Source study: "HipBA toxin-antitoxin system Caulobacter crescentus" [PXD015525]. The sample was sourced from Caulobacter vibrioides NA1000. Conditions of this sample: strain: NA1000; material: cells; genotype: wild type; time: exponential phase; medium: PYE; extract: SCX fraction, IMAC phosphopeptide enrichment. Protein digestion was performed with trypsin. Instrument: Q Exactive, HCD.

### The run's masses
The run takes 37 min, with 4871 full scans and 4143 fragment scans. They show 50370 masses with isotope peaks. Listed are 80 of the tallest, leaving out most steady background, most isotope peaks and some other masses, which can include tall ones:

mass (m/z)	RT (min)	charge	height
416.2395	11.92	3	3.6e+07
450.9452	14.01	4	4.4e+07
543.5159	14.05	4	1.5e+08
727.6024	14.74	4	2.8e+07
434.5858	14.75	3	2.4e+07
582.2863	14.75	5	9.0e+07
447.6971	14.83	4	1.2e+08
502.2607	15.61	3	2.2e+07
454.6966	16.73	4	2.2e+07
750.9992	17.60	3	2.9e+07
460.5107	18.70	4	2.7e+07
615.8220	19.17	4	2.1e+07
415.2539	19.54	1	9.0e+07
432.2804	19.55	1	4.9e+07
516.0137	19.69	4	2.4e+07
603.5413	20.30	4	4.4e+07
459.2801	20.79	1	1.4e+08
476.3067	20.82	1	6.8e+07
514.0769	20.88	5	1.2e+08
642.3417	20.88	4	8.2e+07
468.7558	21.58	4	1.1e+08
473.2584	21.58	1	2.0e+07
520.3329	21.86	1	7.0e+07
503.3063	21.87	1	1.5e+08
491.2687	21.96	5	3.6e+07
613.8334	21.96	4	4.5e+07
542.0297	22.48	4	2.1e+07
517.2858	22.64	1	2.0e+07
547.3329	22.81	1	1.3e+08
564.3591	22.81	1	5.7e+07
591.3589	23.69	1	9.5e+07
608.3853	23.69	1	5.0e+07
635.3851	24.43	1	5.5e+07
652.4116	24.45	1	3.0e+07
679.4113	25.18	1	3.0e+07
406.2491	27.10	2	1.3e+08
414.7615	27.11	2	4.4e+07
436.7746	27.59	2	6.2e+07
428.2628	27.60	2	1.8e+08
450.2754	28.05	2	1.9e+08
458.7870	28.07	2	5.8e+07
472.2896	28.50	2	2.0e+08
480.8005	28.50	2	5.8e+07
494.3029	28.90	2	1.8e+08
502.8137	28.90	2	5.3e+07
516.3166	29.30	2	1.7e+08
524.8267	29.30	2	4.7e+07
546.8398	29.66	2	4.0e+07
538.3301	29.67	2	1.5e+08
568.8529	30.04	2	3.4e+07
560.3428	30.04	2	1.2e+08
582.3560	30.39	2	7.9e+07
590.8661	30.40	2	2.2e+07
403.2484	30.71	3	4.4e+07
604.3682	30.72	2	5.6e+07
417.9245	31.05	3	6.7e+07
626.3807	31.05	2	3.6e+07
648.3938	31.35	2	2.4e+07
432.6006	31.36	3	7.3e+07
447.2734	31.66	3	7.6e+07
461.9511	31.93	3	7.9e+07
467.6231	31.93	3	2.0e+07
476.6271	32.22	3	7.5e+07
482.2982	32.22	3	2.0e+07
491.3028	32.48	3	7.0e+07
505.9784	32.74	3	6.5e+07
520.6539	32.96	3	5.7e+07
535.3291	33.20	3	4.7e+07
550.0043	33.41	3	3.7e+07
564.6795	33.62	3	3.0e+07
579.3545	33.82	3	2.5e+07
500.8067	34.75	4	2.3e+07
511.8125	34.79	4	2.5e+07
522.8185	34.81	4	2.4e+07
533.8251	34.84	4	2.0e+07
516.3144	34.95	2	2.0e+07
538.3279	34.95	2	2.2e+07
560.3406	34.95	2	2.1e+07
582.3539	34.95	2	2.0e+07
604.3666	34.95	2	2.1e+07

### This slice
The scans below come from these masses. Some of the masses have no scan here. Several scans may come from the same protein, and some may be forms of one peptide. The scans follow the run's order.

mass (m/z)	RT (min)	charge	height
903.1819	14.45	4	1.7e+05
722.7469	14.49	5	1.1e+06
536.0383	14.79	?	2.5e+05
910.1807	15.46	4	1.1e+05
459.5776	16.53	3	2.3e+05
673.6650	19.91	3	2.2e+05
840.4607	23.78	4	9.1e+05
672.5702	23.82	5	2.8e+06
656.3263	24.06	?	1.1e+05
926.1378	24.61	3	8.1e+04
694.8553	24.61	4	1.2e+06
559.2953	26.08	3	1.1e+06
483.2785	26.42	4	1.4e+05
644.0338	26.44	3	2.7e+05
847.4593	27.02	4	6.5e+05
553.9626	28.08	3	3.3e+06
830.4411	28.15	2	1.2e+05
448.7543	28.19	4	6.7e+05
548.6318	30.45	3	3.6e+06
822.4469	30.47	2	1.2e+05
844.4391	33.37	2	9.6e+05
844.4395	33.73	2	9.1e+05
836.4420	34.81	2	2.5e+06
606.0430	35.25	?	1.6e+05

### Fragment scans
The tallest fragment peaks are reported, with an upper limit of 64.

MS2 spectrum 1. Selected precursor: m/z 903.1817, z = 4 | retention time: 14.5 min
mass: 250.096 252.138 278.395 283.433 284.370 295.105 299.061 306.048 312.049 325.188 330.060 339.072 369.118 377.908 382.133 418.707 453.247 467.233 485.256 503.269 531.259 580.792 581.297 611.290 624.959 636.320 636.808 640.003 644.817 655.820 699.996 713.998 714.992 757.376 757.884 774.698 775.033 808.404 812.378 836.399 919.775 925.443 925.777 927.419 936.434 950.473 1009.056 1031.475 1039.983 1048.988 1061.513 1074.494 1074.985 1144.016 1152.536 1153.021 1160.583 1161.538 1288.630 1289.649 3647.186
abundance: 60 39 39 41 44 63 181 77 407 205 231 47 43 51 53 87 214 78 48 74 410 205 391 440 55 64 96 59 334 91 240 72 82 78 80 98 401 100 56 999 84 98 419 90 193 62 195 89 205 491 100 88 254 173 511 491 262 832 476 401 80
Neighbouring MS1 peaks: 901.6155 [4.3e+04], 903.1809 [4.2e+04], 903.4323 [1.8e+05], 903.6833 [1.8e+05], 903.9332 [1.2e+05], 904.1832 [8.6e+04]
Explained peaks:
mz,ion
503.27,y_4
252.14,y_4^2
936.43,y_17^2
1048.99,y_19^2 +PQ
1161.54,y_21^2 +PQ
774.70,y_21^3
925.44,y_25^3
611.29,b_6
836.40,b_8 +PQ
418.71,b_8^2
467.23,b_9^2 +P
1061.51,b_10 +Q
531.26,b_10^2
1160.58,b_11 +V
580.79,b_11^2
1288.63,b_12 +Q
644.82,b_12^2
757.38,b_14^2 +PQ
485.26,y_4-18
927.42,y_17-18^2
1039.98,y_19-18^2
1152.54,y_21-18^2
1153.02,y_21-17^2
636.32,b_12-17^2
808.40,a_8
325.19,internal-PQV
453.25,internal-QPQV
757.88,b_14^2 isotope
Peptide: GGDRPQPQPQVQPQPQPEQQGGSGWNRGDRGDR
Conf.: 90%
From: Nickel/cobalt transporter regulator (CCNA_02205, A0A0H3C9T6)

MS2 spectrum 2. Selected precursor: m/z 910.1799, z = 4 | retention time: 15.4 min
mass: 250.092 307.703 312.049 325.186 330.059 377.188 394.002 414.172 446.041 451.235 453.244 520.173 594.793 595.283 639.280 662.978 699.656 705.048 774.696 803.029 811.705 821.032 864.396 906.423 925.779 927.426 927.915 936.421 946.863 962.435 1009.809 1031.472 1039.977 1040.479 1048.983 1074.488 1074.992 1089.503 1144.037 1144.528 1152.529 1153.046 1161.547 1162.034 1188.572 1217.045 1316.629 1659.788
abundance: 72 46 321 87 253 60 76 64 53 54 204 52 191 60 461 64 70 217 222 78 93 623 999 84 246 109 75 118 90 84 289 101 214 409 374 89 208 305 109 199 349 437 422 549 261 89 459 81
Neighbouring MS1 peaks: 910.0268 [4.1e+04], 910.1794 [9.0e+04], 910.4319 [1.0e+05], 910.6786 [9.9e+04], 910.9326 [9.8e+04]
Explained peaks:
mz,ion
936.42,y_17^2
1048.98,y_19^2 +PQ
699.66,y_19^3
1161.55,y_21^2 +PQ
774.70,y_21^3
414.17,b_4
639.28,b_6 +PQ
864.40,b_8 +PQ
1089.50,b_10 +PQ
1188.57,b_11 +V
594.79,b_11^2
1316.63,b_12 +Q
927.43,y_17-18^2
927.92,y_17-17^2
1039.98,y_19-18^2
1040.48,y_19-17^2
1152.53,y_21-18^2
1144.53,b_21-18^2
1217.05,b_23-17^2
325.19,internal-PQV
453.24,internal-QPQV
Peptide: [+27.9949]-GGDRPQPQPQVQPQPQPEQQGGSGWNRGDRGDR
Conf.: 35%
Other candidates: none of these 65%
From: Nickel/cobalt transporter regulator (CCNA_02205, A0A0H3C9T6), if the peptide is right

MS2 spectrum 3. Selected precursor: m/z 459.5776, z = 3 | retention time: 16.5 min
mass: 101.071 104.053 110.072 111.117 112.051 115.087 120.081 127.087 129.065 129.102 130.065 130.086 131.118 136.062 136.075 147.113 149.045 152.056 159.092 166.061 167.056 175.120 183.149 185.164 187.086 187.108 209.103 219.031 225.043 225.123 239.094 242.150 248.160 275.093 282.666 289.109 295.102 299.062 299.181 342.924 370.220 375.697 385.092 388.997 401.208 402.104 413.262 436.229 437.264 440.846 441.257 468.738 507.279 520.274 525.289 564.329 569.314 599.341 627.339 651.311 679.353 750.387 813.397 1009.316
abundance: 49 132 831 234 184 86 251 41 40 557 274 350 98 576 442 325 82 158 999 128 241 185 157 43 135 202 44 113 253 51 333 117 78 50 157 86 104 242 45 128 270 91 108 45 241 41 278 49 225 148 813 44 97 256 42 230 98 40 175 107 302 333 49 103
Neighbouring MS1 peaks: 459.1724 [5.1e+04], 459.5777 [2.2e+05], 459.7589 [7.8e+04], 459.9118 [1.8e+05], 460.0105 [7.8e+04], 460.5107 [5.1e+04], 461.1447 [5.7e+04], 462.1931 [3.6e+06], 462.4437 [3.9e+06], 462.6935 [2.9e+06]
Explained peaks:
mz,ion
147.11,y_1 +K
564.33,y_4 +NRF
282.67,y_4^2
679.35,y_5 +D
750.39,y_6 +A
375.70,y_6^2
468.74,y_7^2 +W
299.18,b_3 +RAA
370.22,b_4 +A
441.26,b_5 +A
627.34,b_6 +W
813.40,b_8 +AD
129.10,y_1-18
130.09,y_1-17
413.26,a_5
599.34,a_6
120.08,Imm-F
159.09,Imm-W
Peptide: RAAAAWADNRFK
Conf.: 99%
From: 3-ketoacyl-CoA thiolase (CCNA_00075, A0A0H3C565)

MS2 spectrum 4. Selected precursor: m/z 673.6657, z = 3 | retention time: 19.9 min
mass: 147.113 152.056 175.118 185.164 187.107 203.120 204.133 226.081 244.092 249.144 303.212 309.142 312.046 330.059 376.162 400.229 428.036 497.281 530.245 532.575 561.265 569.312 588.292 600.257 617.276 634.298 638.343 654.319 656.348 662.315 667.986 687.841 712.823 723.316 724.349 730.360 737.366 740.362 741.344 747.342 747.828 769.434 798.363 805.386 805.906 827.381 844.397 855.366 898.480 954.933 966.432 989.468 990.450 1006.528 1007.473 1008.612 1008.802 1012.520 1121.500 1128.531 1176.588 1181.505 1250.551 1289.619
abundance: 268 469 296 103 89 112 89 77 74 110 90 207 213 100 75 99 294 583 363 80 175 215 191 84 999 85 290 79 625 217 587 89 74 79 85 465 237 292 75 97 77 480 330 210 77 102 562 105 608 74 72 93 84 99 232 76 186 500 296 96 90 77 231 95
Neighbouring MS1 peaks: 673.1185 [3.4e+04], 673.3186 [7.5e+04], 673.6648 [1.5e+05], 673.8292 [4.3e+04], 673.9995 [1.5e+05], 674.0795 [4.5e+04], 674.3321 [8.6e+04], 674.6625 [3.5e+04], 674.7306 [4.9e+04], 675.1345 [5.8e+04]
Explained peaks:
mz,ion
175.12,y_1 +R
530.25,y_3 +HW[+31.9898]
617.28,y_4 +S
309.14,y_4^2
730.36,y_5 +L
844.40,y_6 +N
1007.47,y_7 +Y
1121.50,y_8 +N
561.27,y_8^2
1250.55,y_9 +E
569.31,b_5
656.35,b_6 +S
769.43,b_7 +L
898.48,b_8 +E
1012.52,b_9 +N
588.29,b_10^2 +Y
1289.62,b_11 +N
376.16,y_2-17
600.26,y_4-17
827.38,y_6-17
990.45,y_7-17
638.34,b_6-18
805.39,b_14-17^2
667.99,parent-17^3
226.08,internal-EN-18
244.09,internal-EN
Peptide: RVQGQSLENYNLSHW[+31.9898]R
Conf.: 90%
From: Putative acyl-CoA synthetase CCNA_01223 (CCNA_01223, A0A0H3C605)

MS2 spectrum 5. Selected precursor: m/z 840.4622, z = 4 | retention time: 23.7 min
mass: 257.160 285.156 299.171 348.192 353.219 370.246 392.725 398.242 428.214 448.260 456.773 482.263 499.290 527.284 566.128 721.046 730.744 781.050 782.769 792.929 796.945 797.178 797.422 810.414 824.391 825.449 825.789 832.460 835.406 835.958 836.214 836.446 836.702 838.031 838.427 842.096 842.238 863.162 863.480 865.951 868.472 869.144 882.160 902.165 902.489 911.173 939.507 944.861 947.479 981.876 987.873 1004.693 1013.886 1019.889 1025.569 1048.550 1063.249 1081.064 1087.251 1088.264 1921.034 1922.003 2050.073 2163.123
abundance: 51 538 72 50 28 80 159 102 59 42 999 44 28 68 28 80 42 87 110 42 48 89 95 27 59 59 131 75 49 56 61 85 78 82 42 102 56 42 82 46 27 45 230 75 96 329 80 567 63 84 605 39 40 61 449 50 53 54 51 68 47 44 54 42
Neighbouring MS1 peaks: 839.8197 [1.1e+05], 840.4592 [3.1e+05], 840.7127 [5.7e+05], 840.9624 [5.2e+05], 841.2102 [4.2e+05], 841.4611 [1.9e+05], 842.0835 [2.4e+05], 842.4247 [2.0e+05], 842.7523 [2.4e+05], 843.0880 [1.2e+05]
Explained peaks:
mz,ion
456.77,y_8^2
730.74,y_21^3
782.77,y_23^3 +GV
825.45,y_24^3 +Q
863.16,y_25^3 +L
882.16,y_26^3 +G
911.17,y_27^3 +S
944.86,y_28^3 +T
987.87,y_29^3 +E
1025.57,y_30^3 +L
1087.25,y_32^3 +GQ
285.16,b_3 +VGQ
398.24,b_4 +L
527.28,b_5 +E
448.26,y_8-17^2
902.49,y_18-18^2
257.16,a_3
370.25,a_4
499.29,a_5
835.96,parent-18^4
836.21,parent-17^4
299.17,internal-GQL
428.21,internal-GQLE
825.79,y_24^3 isotope
Peptide: VGQLETSGLQGVIVRPGNVLEGGADPRREGVAK
Conf.: 90%
From: Glutathione hydrolase proenzyme (CCNA_00565, A0A0H3C5S0)

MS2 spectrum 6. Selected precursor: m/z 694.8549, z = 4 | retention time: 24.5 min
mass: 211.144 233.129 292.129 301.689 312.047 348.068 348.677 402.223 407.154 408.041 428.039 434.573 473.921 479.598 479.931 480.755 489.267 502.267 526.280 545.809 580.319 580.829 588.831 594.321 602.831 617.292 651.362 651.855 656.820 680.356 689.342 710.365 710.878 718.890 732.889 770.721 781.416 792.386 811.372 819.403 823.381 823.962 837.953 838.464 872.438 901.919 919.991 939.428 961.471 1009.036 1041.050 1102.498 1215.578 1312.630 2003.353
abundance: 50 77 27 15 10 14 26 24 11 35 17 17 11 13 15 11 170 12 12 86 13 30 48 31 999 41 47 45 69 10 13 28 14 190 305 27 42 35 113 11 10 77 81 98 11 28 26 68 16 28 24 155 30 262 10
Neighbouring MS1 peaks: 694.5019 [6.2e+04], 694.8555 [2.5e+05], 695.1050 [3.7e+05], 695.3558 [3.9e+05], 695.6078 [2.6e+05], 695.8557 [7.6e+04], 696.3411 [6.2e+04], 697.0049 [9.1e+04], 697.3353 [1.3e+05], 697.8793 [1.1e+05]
Explained peaks:
mz,ion
348.68,y_5^2
811.37,y_6 +D
939.43,y_7 +Q
1102.50,y_8 +Y
1215.58,y_9 +I
1312.63,y_10 +P
656.82,y_10^2
489.27,b_9^2
545.81,b_10^2 +L
602.83,b_11^2 +N
402.22,b_11^3
651.36,b_12^2 +P
434.57,b_12^3
732.89,b_13^2 +Y
781.42,b_14^2 +P
837.95,b_15^2 +I
480.76,b_9-17^2
594.32,b_11-17^2
211.14,internal-PI
292.13,internal-YQ
407.15,internal-YQD
502.27,internal-PIYQ
617.29,internal-PIYQD
Peptide: RVARPGPQDLNPYPIYQDPYNFR
Conf.: 90%
From: TonB-dependent receptor (CCNA_00858, A0A0H3C6P3)

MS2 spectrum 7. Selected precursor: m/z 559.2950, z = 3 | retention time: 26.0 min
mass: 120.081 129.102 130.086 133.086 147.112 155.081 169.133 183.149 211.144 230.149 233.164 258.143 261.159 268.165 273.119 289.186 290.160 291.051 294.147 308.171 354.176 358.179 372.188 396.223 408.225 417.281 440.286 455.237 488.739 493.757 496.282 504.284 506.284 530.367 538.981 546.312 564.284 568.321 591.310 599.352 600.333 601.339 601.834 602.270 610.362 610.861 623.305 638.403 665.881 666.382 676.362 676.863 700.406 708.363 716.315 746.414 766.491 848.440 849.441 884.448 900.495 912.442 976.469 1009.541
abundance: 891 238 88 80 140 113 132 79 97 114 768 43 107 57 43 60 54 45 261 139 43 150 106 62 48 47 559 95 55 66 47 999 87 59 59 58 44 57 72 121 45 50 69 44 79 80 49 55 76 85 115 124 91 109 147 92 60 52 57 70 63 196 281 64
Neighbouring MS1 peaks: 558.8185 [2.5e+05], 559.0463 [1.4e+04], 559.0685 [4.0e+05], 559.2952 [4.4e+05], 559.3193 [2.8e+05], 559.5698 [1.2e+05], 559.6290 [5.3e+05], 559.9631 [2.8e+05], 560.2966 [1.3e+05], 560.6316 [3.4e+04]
Explained peaks:
mz,ion
147.11,y_1 +K
294.15,y_2 +M[+15.9949]
504.28,y_4 +PL
700.41,y_6 +PV
623.31,y_10^2
708.36,y_12^2 +GL
261.16,b_2 +FI
568.32,b_5 +GLH
976.47,b_8 +FM[+15.9949]N
488.74,b_8^2
129.10,y_1-18
130.09,y_1-17
230.15,y_2-64
440.29,y_4-64
591.31,y_10-64^2
676.36,y_12-64^2
233.16,a_2
183.15,internal-PL-28
211.14,internal-PL
308.17,internal-GLH
358.18,internal-PLM[+15.9949]
408.23,internal-NPVP
455.24,internal-GLHF
120.08,Imm-F
676.86,y_12-64^2 isotope
Peptide: FIGLHFM[+15.9949]NPVPLM[+15.9949]K
Conf.: 99%
From: 3-hydroxybutyryl-CoA dehydrogenase (CCNA_00752, A0A0H3C7Q1)

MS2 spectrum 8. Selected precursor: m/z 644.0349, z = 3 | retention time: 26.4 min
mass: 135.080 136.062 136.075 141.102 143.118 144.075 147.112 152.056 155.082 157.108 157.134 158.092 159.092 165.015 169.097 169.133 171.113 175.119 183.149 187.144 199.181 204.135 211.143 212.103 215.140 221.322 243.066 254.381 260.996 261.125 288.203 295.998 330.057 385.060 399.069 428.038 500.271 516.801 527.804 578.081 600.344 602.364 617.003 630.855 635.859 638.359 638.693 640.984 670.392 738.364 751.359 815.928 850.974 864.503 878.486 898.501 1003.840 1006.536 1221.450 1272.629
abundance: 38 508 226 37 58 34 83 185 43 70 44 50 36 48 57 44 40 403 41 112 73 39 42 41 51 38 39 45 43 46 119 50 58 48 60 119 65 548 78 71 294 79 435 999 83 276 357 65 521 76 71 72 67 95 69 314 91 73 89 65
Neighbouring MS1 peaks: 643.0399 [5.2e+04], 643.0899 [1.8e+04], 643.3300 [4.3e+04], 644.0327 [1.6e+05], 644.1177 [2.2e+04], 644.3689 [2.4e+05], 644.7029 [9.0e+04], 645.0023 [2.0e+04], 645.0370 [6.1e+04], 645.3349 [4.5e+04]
Explained peaks:
mz,ion
175.12,y_1 +R
600.34,y_6
516.80,y_9^2 +RIY
630.86,y_11^2 +LD
670.39,b_6
898.50,b_8 +LD
527.80,b_9^2 +R
878.49,b_16^2
157.11,y_1-18
158.09,y_1-17
638.36,parent-17^3
141.10,internal-PA-28
169.10,internal-PA
187.14,internal-IT-28
215.14,internal-IT
261.13,internal-YP
136.08,Imm-Y
638.69,parent-17^3 isotope
Peptide: RITLADLDRIYPAASVR
Conf.: 90%
From: Arginine--tRNA ligase (argS, B8H4W0)

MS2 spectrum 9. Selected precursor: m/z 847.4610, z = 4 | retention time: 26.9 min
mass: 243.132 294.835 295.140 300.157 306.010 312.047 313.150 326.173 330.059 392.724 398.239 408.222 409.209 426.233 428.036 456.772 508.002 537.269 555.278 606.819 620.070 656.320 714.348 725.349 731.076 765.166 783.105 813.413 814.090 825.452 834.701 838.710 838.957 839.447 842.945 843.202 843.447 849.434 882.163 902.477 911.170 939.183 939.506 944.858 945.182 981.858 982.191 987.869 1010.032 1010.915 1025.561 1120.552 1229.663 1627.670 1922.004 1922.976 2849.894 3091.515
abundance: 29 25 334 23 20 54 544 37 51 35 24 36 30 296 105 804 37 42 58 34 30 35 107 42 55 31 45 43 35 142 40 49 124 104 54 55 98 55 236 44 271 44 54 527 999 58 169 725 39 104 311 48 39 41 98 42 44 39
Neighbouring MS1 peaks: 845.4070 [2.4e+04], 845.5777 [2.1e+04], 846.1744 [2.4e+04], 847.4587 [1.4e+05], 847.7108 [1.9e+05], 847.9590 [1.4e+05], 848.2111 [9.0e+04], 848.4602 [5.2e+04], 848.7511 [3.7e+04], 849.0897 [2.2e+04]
Explained peaks:
mz,ion
456.77,y_8^2
606.82,y_12^2
825.45,y_24^3
882.16,y_26^3 +GL
911.17,y_27^3 +S
944.86,y_28^3 +T
987.87,y_29^3 +E
1025.56,y_30^3 +L
313.15,b_3 +[+27.9949]-VGQ
426.23,b_4 +L
555.28,b_5 +E
656.32,b_6 +T
902.48,y_18-18^2
295.14,b_3-18
408.22,b_4-18
409.21,b_4-17
537.27,b_5-18
725.35,b_7-18
398.24,a_4
842.95,parent-18^4
843.20,parent-17^4
243.13,internal-LE
300.16,internal-LEG
843.45,parent-17^4 isotope
Peptide: [+27.9949]-VGQLETSGLQGVIVRPGNVLEGGADPRREGVAK
Conf.: 30%
Other candidates: none of these 70%
From: Glutathione hydrolase proenzyme (CCNA_00565, A0A0H3C5S0), if the peptide is right

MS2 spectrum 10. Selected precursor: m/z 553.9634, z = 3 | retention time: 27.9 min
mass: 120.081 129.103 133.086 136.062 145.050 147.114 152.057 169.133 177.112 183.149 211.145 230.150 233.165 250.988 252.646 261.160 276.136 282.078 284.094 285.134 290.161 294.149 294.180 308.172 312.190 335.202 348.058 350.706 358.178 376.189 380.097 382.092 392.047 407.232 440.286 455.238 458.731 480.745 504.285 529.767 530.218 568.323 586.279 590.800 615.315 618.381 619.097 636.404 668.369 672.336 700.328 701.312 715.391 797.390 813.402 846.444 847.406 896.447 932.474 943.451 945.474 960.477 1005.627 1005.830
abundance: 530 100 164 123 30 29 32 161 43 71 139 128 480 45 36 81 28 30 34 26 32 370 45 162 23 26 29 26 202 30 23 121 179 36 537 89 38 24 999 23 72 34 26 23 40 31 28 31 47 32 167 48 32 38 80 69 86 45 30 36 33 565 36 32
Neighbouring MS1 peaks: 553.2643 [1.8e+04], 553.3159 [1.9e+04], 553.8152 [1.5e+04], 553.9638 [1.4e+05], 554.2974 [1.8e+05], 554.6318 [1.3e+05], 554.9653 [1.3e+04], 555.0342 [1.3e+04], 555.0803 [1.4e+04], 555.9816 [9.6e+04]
Against scan 7, this peptide measures about 15.99 Da lighter. Recurring here: scan 7's b_2, b_5, y_1, y_2 and y_4. Moved by the same mass, divided by the ion's charge: that scan's b_8 to 960.48, b_8^2 to 480.75, y_10^2 to 615.32.
Explained peaks:
mz,ion
147.11,y_1 +K
294.15,y_2 +M[+15.9949]
407.23,y_3 +L
504.29,y_4 +P
252.65,y_4^2
350.71,y_6^2 +PV
945.47,y_8 +MN
615.32,y_10^2 +HF
261.16,b_2 +FI
568.32,b_5 +GLH
715.39,b_6 +F
846.44,b_7 +M
960.48,b_8 +N
480.75,b_8^2
129.10,y_1-18
230.15,y_2-64
276.14,y_2-18
440.29,y_4-64
636.40,y_6-64
943.45,b_8-17
233.17,a_2
183.15,internal-PL-28
211.15,internal-PL
285.13,internal-HF
294.18,internal-PVP
308.17,internal-GLH
358.18,internal-PLM[+15.9949]
455.24,internal-GLHF
530.22,internal-HFMN
120.08,Imm-F
Peptide: FIGLHFMNPVPLM[+15.9949]K
Conf.: 99%
From: 3-hydroxybutyryl-CoA dehydrogenase (CCNA_00752, A0A0H3C7Q1)

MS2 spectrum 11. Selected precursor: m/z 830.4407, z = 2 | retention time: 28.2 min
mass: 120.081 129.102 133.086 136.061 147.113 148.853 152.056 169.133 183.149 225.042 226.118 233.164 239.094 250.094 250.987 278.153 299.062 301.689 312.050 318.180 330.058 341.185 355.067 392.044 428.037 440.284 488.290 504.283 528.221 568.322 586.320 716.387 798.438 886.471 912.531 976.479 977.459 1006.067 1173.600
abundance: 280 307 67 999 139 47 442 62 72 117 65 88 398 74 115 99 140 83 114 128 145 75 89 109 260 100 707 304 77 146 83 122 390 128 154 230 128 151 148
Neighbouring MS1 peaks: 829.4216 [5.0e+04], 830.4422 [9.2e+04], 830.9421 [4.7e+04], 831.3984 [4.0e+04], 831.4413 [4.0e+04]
Compared with scan 7, this peptide measures about 16.00 Da lighter. Shared peaks include scan 7's b_5, b_8 and y_1. Shifted by that mass: that scan's y_2 to 278.15, y_4 to 488.29.
Explained peaks:
mz,ion
147.11,y_1 +K
278.15,y_2 +M
488.29,y_4 +PL
318.18,b_3 +FIG
568.32,b_5 +LH
976.48,b_8 +FM[+15.9949]N
129.10,y_1-18
233.16,a_2
798.44,parent-64^2
120.08,Imm-F
Peptide: FIGLHFM[+15.9949]NPVPLMK
Conf.: 90%
From: 3-hydroxybutyryl-CoA dehydrogenase (CCNA_00752, A0A0H3C7Q1)

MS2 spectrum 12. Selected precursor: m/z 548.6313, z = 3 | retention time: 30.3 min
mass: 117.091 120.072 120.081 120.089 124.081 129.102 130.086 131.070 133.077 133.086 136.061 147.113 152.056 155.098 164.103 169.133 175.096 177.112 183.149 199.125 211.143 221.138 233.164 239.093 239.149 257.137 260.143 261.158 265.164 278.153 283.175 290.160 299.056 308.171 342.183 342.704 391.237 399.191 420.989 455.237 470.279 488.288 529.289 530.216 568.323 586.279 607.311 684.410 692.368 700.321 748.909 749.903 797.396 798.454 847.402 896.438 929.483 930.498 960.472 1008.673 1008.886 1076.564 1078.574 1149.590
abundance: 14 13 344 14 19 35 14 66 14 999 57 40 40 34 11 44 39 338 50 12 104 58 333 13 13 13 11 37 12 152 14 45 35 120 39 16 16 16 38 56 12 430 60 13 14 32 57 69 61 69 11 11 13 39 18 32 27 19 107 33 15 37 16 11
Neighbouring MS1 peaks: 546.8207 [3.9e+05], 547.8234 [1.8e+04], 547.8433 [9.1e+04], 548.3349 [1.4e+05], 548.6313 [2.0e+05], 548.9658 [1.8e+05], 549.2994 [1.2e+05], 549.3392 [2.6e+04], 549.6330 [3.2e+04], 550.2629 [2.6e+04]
Compared with scan 11, the neutral mass is about 15.99 Da lighter. Recurring here: scan 11's b_5, y_1, y_2 and y_4. Moved by the same mass: that scan's b_8 to 960.47.
Explained peaks:
mz,ion
147.11,y_1 +K
278.15,y_2 +M
391.24,y_3 +L
488.29,y_4 +P
684.41,y_6 +PV
342.70,y_6^2
798.45,y_7 +N
929.48,y_8 +M
1076.56,y_9 +F
607.31,y_10^2 +H
692.37,y_12^2 +GL
748.91,y_13^2 +I
261.16,b_2 +FI
568.32,b_5 +GLH
960.47,b_8 +FMN
129.10,y_1-18
130.09,y_1-17
260.14,y_2-18
470.28,y_4-18
233.16,a_2
308.17,internal-GLH
342.18,internal-PLM
455.24,internal-GLHF
530.22,internal-HFMN
120.08,Imm-F
Peptide: FIGLHFMNPVPLMK
Conf.: 99%
From: 3-hydroxybutyryl-CoA dehydrogenase (CCNA_00752, A0A0H3C7Q1)

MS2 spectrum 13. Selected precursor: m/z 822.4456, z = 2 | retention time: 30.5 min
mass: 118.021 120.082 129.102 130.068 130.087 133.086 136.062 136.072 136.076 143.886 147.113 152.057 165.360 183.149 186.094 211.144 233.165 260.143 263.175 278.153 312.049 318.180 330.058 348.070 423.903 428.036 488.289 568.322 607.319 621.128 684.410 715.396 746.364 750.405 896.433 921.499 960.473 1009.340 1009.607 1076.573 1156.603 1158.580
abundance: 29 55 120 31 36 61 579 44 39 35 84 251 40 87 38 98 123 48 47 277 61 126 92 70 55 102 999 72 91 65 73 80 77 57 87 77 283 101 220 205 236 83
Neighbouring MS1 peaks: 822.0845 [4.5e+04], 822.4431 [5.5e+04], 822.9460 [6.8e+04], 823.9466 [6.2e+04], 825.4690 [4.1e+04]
The same neutral mass as scan 12, at another charge and at about the same time. Shared peaks include scan 12's b_5, b_8, y_1, y_2, y_4, y_6, y_9 and y_10^2.
Explained peaks:
mz,ion
147.11,y_1 +K
278.15,y_2 +M
488.29,y_4 +PL
684.41,y_6 +PV
1076.57,y_9 +FMN
607.32,y_10^2 +H
318.18,b_3 +FIG
568.32,b_5 +LH
715.40,b_6 +F
960.47,b_8 +MN
1156.60,b_10 +PV
129.10,y_1-18
130.09,y_1-17
260.14,y_2-18
233.17,a_2
183.15,internal-PL-28
211.14,internal-PL
120.08,Imm-F
Peptide: FIGLHFMNPVPLMK
Conf.: 99%
From: 3-hydroxybutyryl-CoA dehydrogenase (CCNA_00752, A0A0H3C7Q1)

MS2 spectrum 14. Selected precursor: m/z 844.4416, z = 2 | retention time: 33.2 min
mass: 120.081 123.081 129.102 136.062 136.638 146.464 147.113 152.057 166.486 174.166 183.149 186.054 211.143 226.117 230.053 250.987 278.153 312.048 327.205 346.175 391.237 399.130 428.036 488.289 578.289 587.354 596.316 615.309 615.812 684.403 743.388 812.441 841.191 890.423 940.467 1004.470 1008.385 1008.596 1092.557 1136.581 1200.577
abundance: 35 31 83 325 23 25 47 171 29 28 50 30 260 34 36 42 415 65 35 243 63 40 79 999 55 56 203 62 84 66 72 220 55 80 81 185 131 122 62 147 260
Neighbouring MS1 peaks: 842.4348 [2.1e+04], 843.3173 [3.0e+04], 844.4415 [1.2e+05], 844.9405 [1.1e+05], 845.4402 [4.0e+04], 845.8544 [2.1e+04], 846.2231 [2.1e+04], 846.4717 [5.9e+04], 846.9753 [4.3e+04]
Compared with scan 10, the neutral mass is about 28.00 Da heavier. Recurring here: that scan's y_1 and y_10^2. Shifted by that mass: scan 10's b_5 to 596.32, b_6 to 743.39.
Explained peaks:
mz,ion
147.11,y_1 +K
278.15,y_2 +M
391.24,y_3 +L
488.29,y_4 +P
587.35,y_5 +V
684.40,y_6 +P
1092.56,y_9 +FM[+15.9949]N
615.31,y_10^2 +H
346.18,b_3 +[+27.9949]-FIG
596.32,b_5 +LH
743.39,b_6 +F
890.42,b_7 +M[+15.9949]
1004.47,b_8 +N
1200.58,b_10 +PV
129.10,y_1-18
940.47,b_8-64
1136.58,b_10-64
812.44,parent-64^2
183.15,internal-PL-28
211.14,internal-PL
120.08,Imm-F
615.81,y_10^2 isotope
Peptide: [+27.9949]-FIGLHFM[+15.9949]NPVPLMK
Conf.: 90%
From: 3-hydroxybutyryl-CoA dehydrogenase (CCNA_00752, A0A0H3C7Q1)

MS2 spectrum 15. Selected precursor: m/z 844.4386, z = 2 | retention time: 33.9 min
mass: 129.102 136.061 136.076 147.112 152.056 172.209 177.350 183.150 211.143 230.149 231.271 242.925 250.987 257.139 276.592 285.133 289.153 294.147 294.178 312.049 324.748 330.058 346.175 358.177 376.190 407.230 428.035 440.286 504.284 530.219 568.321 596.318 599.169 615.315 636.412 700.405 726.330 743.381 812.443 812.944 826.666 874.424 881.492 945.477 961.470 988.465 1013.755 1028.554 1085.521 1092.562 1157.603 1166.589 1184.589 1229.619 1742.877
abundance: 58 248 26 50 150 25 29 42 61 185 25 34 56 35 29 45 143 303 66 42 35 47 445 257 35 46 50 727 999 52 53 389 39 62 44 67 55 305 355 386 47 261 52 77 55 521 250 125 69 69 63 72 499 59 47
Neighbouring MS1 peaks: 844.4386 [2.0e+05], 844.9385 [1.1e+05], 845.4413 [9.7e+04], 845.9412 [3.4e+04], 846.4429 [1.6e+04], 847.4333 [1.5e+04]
Same precursor as scan 14. A modification may sit on another residue here, which would move the fragments between the two sites. The peaks in common include that scan's b_3, b_5, b_6, y_1, y_9 and y_10^2.
Explained peaks:
mz,ion
147.11,y_1 +K
294.15,y_2 +M[+15.9949]
407.23,y_3 +L
504.28,y_4 +P
700.41,y_6 +PV
945.48,y_8 +MN
1092.56,y_9 +F
1229.62,y_10 +H
615.32,y_10^2
289.15,b_2 +[+27.9949]-FI
346.18,b_3 +G
596.32,b_5 +LH
743.38,b_6 +F
874.42,b_7 +M
988.47,b_8 +N
1085.52,b_9 +P
1184.59,b_10 +V
129.10,y_1-18
230.15,y_2-64
440.29,y_4-64
881.49,y_8-64
1028.55,y_9-64
1166.59,b_10-18
568.32,a_5
183.15,internal-PL-28
211.14,internal-PL
257.14,internal-HF-28
285.13,internal-HF
294.18,internal-PVP
358.18,internal-PLM[+15.9949]
530.22,internal-HFMN
Peptide: [+27.9949]-FIGLHFMNPVPLM[+15.9949]K
Conf.: 90%
From: 3-hydroxybutyryl-CoA dehydrogenase (CCNA_00752, A0A0H3C7Q1)

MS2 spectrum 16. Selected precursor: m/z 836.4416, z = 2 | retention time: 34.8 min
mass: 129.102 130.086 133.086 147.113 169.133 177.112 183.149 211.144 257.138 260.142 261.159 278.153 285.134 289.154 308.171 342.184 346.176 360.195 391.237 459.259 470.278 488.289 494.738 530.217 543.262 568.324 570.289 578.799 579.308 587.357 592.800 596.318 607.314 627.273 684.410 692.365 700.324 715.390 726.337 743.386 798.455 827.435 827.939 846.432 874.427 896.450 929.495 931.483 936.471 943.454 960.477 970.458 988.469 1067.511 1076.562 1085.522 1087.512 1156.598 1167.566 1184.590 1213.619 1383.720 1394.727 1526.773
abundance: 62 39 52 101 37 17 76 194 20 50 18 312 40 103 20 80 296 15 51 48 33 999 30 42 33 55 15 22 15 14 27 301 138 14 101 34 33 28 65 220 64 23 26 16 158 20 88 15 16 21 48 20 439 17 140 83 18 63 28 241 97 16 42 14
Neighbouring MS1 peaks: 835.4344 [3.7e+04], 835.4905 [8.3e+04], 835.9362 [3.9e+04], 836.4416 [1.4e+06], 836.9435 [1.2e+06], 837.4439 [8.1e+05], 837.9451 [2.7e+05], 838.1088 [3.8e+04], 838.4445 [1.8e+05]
Compared with scan 15, this peptide measures about 15.99 Da lighter. Recurring here: that scan's b_3, b_5, b_6, b_7, b_8, b_9, b_10 and y_1. Moved by the same mass: scan 15's y_2 to 278.15, y_3 to 391.24, y_4 to 488.29, y_6 to 684.41, y_8 to 929.50.
Explained peaks:
mz,ion
147.11,y_1 +K
278.15,y_2 +M
391.24,y_3 +L
488.29,y_4 +P
587.36,y_5 +V
684.41,y_6 +P
798.46,y_7 +N
929.50,y_8 +M
1076.56,y_9 +F
1213.62,y_10 +H
607.31,y_10^2
1383.72,y_12 +GL
692.37,y_12^2
289.15,b_2 +[+27.9949]-FI
346.18,b_3 +G
459.26,b_4 +L
596.32,b_5 +H
743.39,b_6 +F
874.43,b_7 +M
988.47,b_8 +N
494.74,b_8^2
1085.52,b_9 +P
543.26,b_9^2
1184.59,b_10 +V
592.80,b_10^2
1394.73,b_12 +PL
129.10,y_1-18
130.09,y_1-17
260.14,y_2-18
470.28,y_4-18
970.46,b_8-18
1067.51,b_9-18
1167.57,b_10-17
261.16,a_2
568.32,a_5
715.39,a_6
846.43,a_7
960.48,a_8
1156.60,a_10
827.44,parent-18^2
183.15,internal-PL-28
211.14,internal-PL
257.14,internal-HF-28
285.13,internal-HF
308.17,internal-GLH
342.18,internal-PLM
530.22,internal-HFMN
827.94,parent-18^2 isotope
Peptide: [+27.9949]-FIGLHFMNPVPLMK
Conf.: 85%
Other candidates: none of these 15%
From: 3-hydroxybutyryl-CoA dehydrogenase (CCNA_00752, A0A0H3C7Q1)

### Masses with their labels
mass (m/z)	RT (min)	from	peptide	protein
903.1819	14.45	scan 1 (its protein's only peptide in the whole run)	GGDRPQPQPQVQPQPQPEQQGGSGWNRGDRGDR	Nickel/cobalt transporter regulator (A0A0H3C9T6) (rests on one peptide)
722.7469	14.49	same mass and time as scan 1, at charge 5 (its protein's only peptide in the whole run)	GGDRPQPQPQVQPQPQPEQQGGSGWNRGDRGDR	Nickel/cobalt transporter regulator (A0A0H3C9T6) (rests on one peptide)
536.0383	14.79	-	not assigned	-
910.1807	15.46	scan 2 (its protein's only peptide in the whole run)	[+27.9949]-GGDRPQPQPQVQPQPQPEQQGGSGWNRGDRGDR (only a guess)	Nickel/cobalt transporter regulator (A0A0H3C9T6), if the peptide is right (rests on one peptide)
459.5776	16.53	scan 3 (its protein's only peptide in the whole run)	RAAAAWADNRFK	3-ketoacyl-CoA thiolase (A0A0H3C565) (rests on one peptide)
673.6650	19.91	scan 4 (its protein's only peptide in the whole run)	RVQGQSLENYNLSHW[+31.9898]R	CCNA_01223 (rests on one peptide)
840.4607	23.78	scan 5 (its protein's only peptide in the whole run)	VGQLETSGLQGVIVRPGNVLEGGADPRREGVAK	Glutathione hydrolase proenzyme (A0A0H3C5S0) (rests on one peptide)
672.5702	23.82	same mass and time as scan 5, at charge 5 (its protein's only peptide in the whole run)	VGQLETSGLQGVIVRPGNVLEGGADPRREGVAK	Glutathione hydrolase proenzyme (A0A0H3C5S0) (rests on one peptide)
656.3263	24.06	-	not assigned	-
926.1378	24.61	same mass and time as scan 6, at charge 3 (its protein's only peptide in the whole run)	RVARPGPQDLNPYPIYQDPYNFR	TonB-dependent receptor (A0A0H3C6P3) (rests on one peptide)
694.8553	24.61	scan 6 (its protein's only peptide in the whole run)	RVARPGPQDLNPYPIYQDPYNFR	TonB-dependent receptor (A0A0H3C6P3) (rests on one peptide)
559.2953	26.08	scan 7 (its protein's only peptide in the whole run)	FIGLHFM[+15.9949]NPVPLM[+15.9949]K	3-hydroxybutyryl-CoA dehydrogenase (A0A0H3C7Q1) (rests on one peptide)
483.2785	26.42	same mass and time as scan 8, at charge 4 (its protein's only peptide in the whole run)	RITLADLDRIYPAASVR	argS (rests on one peptide)
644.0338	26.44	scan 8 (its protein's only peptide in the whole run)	RITLADLDRIYPAASVR	argS (rests on one peptide)
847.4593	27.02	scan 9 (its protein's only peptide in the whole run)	[+27.9949]-VGQLETSGLQGVIVRPGNVLEGGADPRREGVAK (only a guess)	Glutathione hydrolase proenzyme (A0A0H3C5S0), if the peptide is right (rests on one peptide)
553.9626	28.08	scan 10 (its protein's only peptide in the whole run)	FIGLHFMNPVPLM[+15.9949]K	3-hydroxybutyryl-CoA dehydrogenase (A0A0H3C7Q1) (rests on one peptide)
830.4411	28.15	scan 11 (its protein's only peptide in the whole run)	FIGLHFM[+15.9949]NPVPLMK	3-hydroxybutyryl-CoA dehydrogenase (A0A0H3C7Q1) (rests on one peptide)
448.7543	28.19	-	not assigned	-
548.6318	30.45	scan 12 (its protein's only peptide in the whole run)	FIGLHFMNPVPLMK	3-hydroxybutyryl-CoA dehydrogenase (A0A0H3C7Q1) (rests on one peptide)
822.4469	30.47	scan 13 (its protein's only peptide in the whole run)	FIGLHFMNPVPLMK	3-hydroxybutyryl-CoA dehydrogenase (A0A0H3C7Q1) (rests on one peptide)
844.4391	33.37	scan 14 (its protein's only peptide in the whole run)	[+27.9949]-FIGLHFM[+15.9949]NPVPLMK	3-hydroxybutyryl-CoA dehydrogenase (A0A0H3C7Q1) (rests on one peptide)
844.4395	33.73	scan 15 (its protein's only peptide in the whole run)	[+27.9949]-FIGLHFMNPVPLM[+15.9949]K	3-hydroxybutyryl-CoA dehydrogenase (A0A0H3C7Q1) (rests on one peptide)
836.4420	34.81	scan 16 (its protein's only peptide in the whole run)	[+27.9949]-FIGLHFMNPVPLMK	3-hydroxybutyryl-CoA dehydrogenase (A0A0H3C7Q1) (rests on one peptide)
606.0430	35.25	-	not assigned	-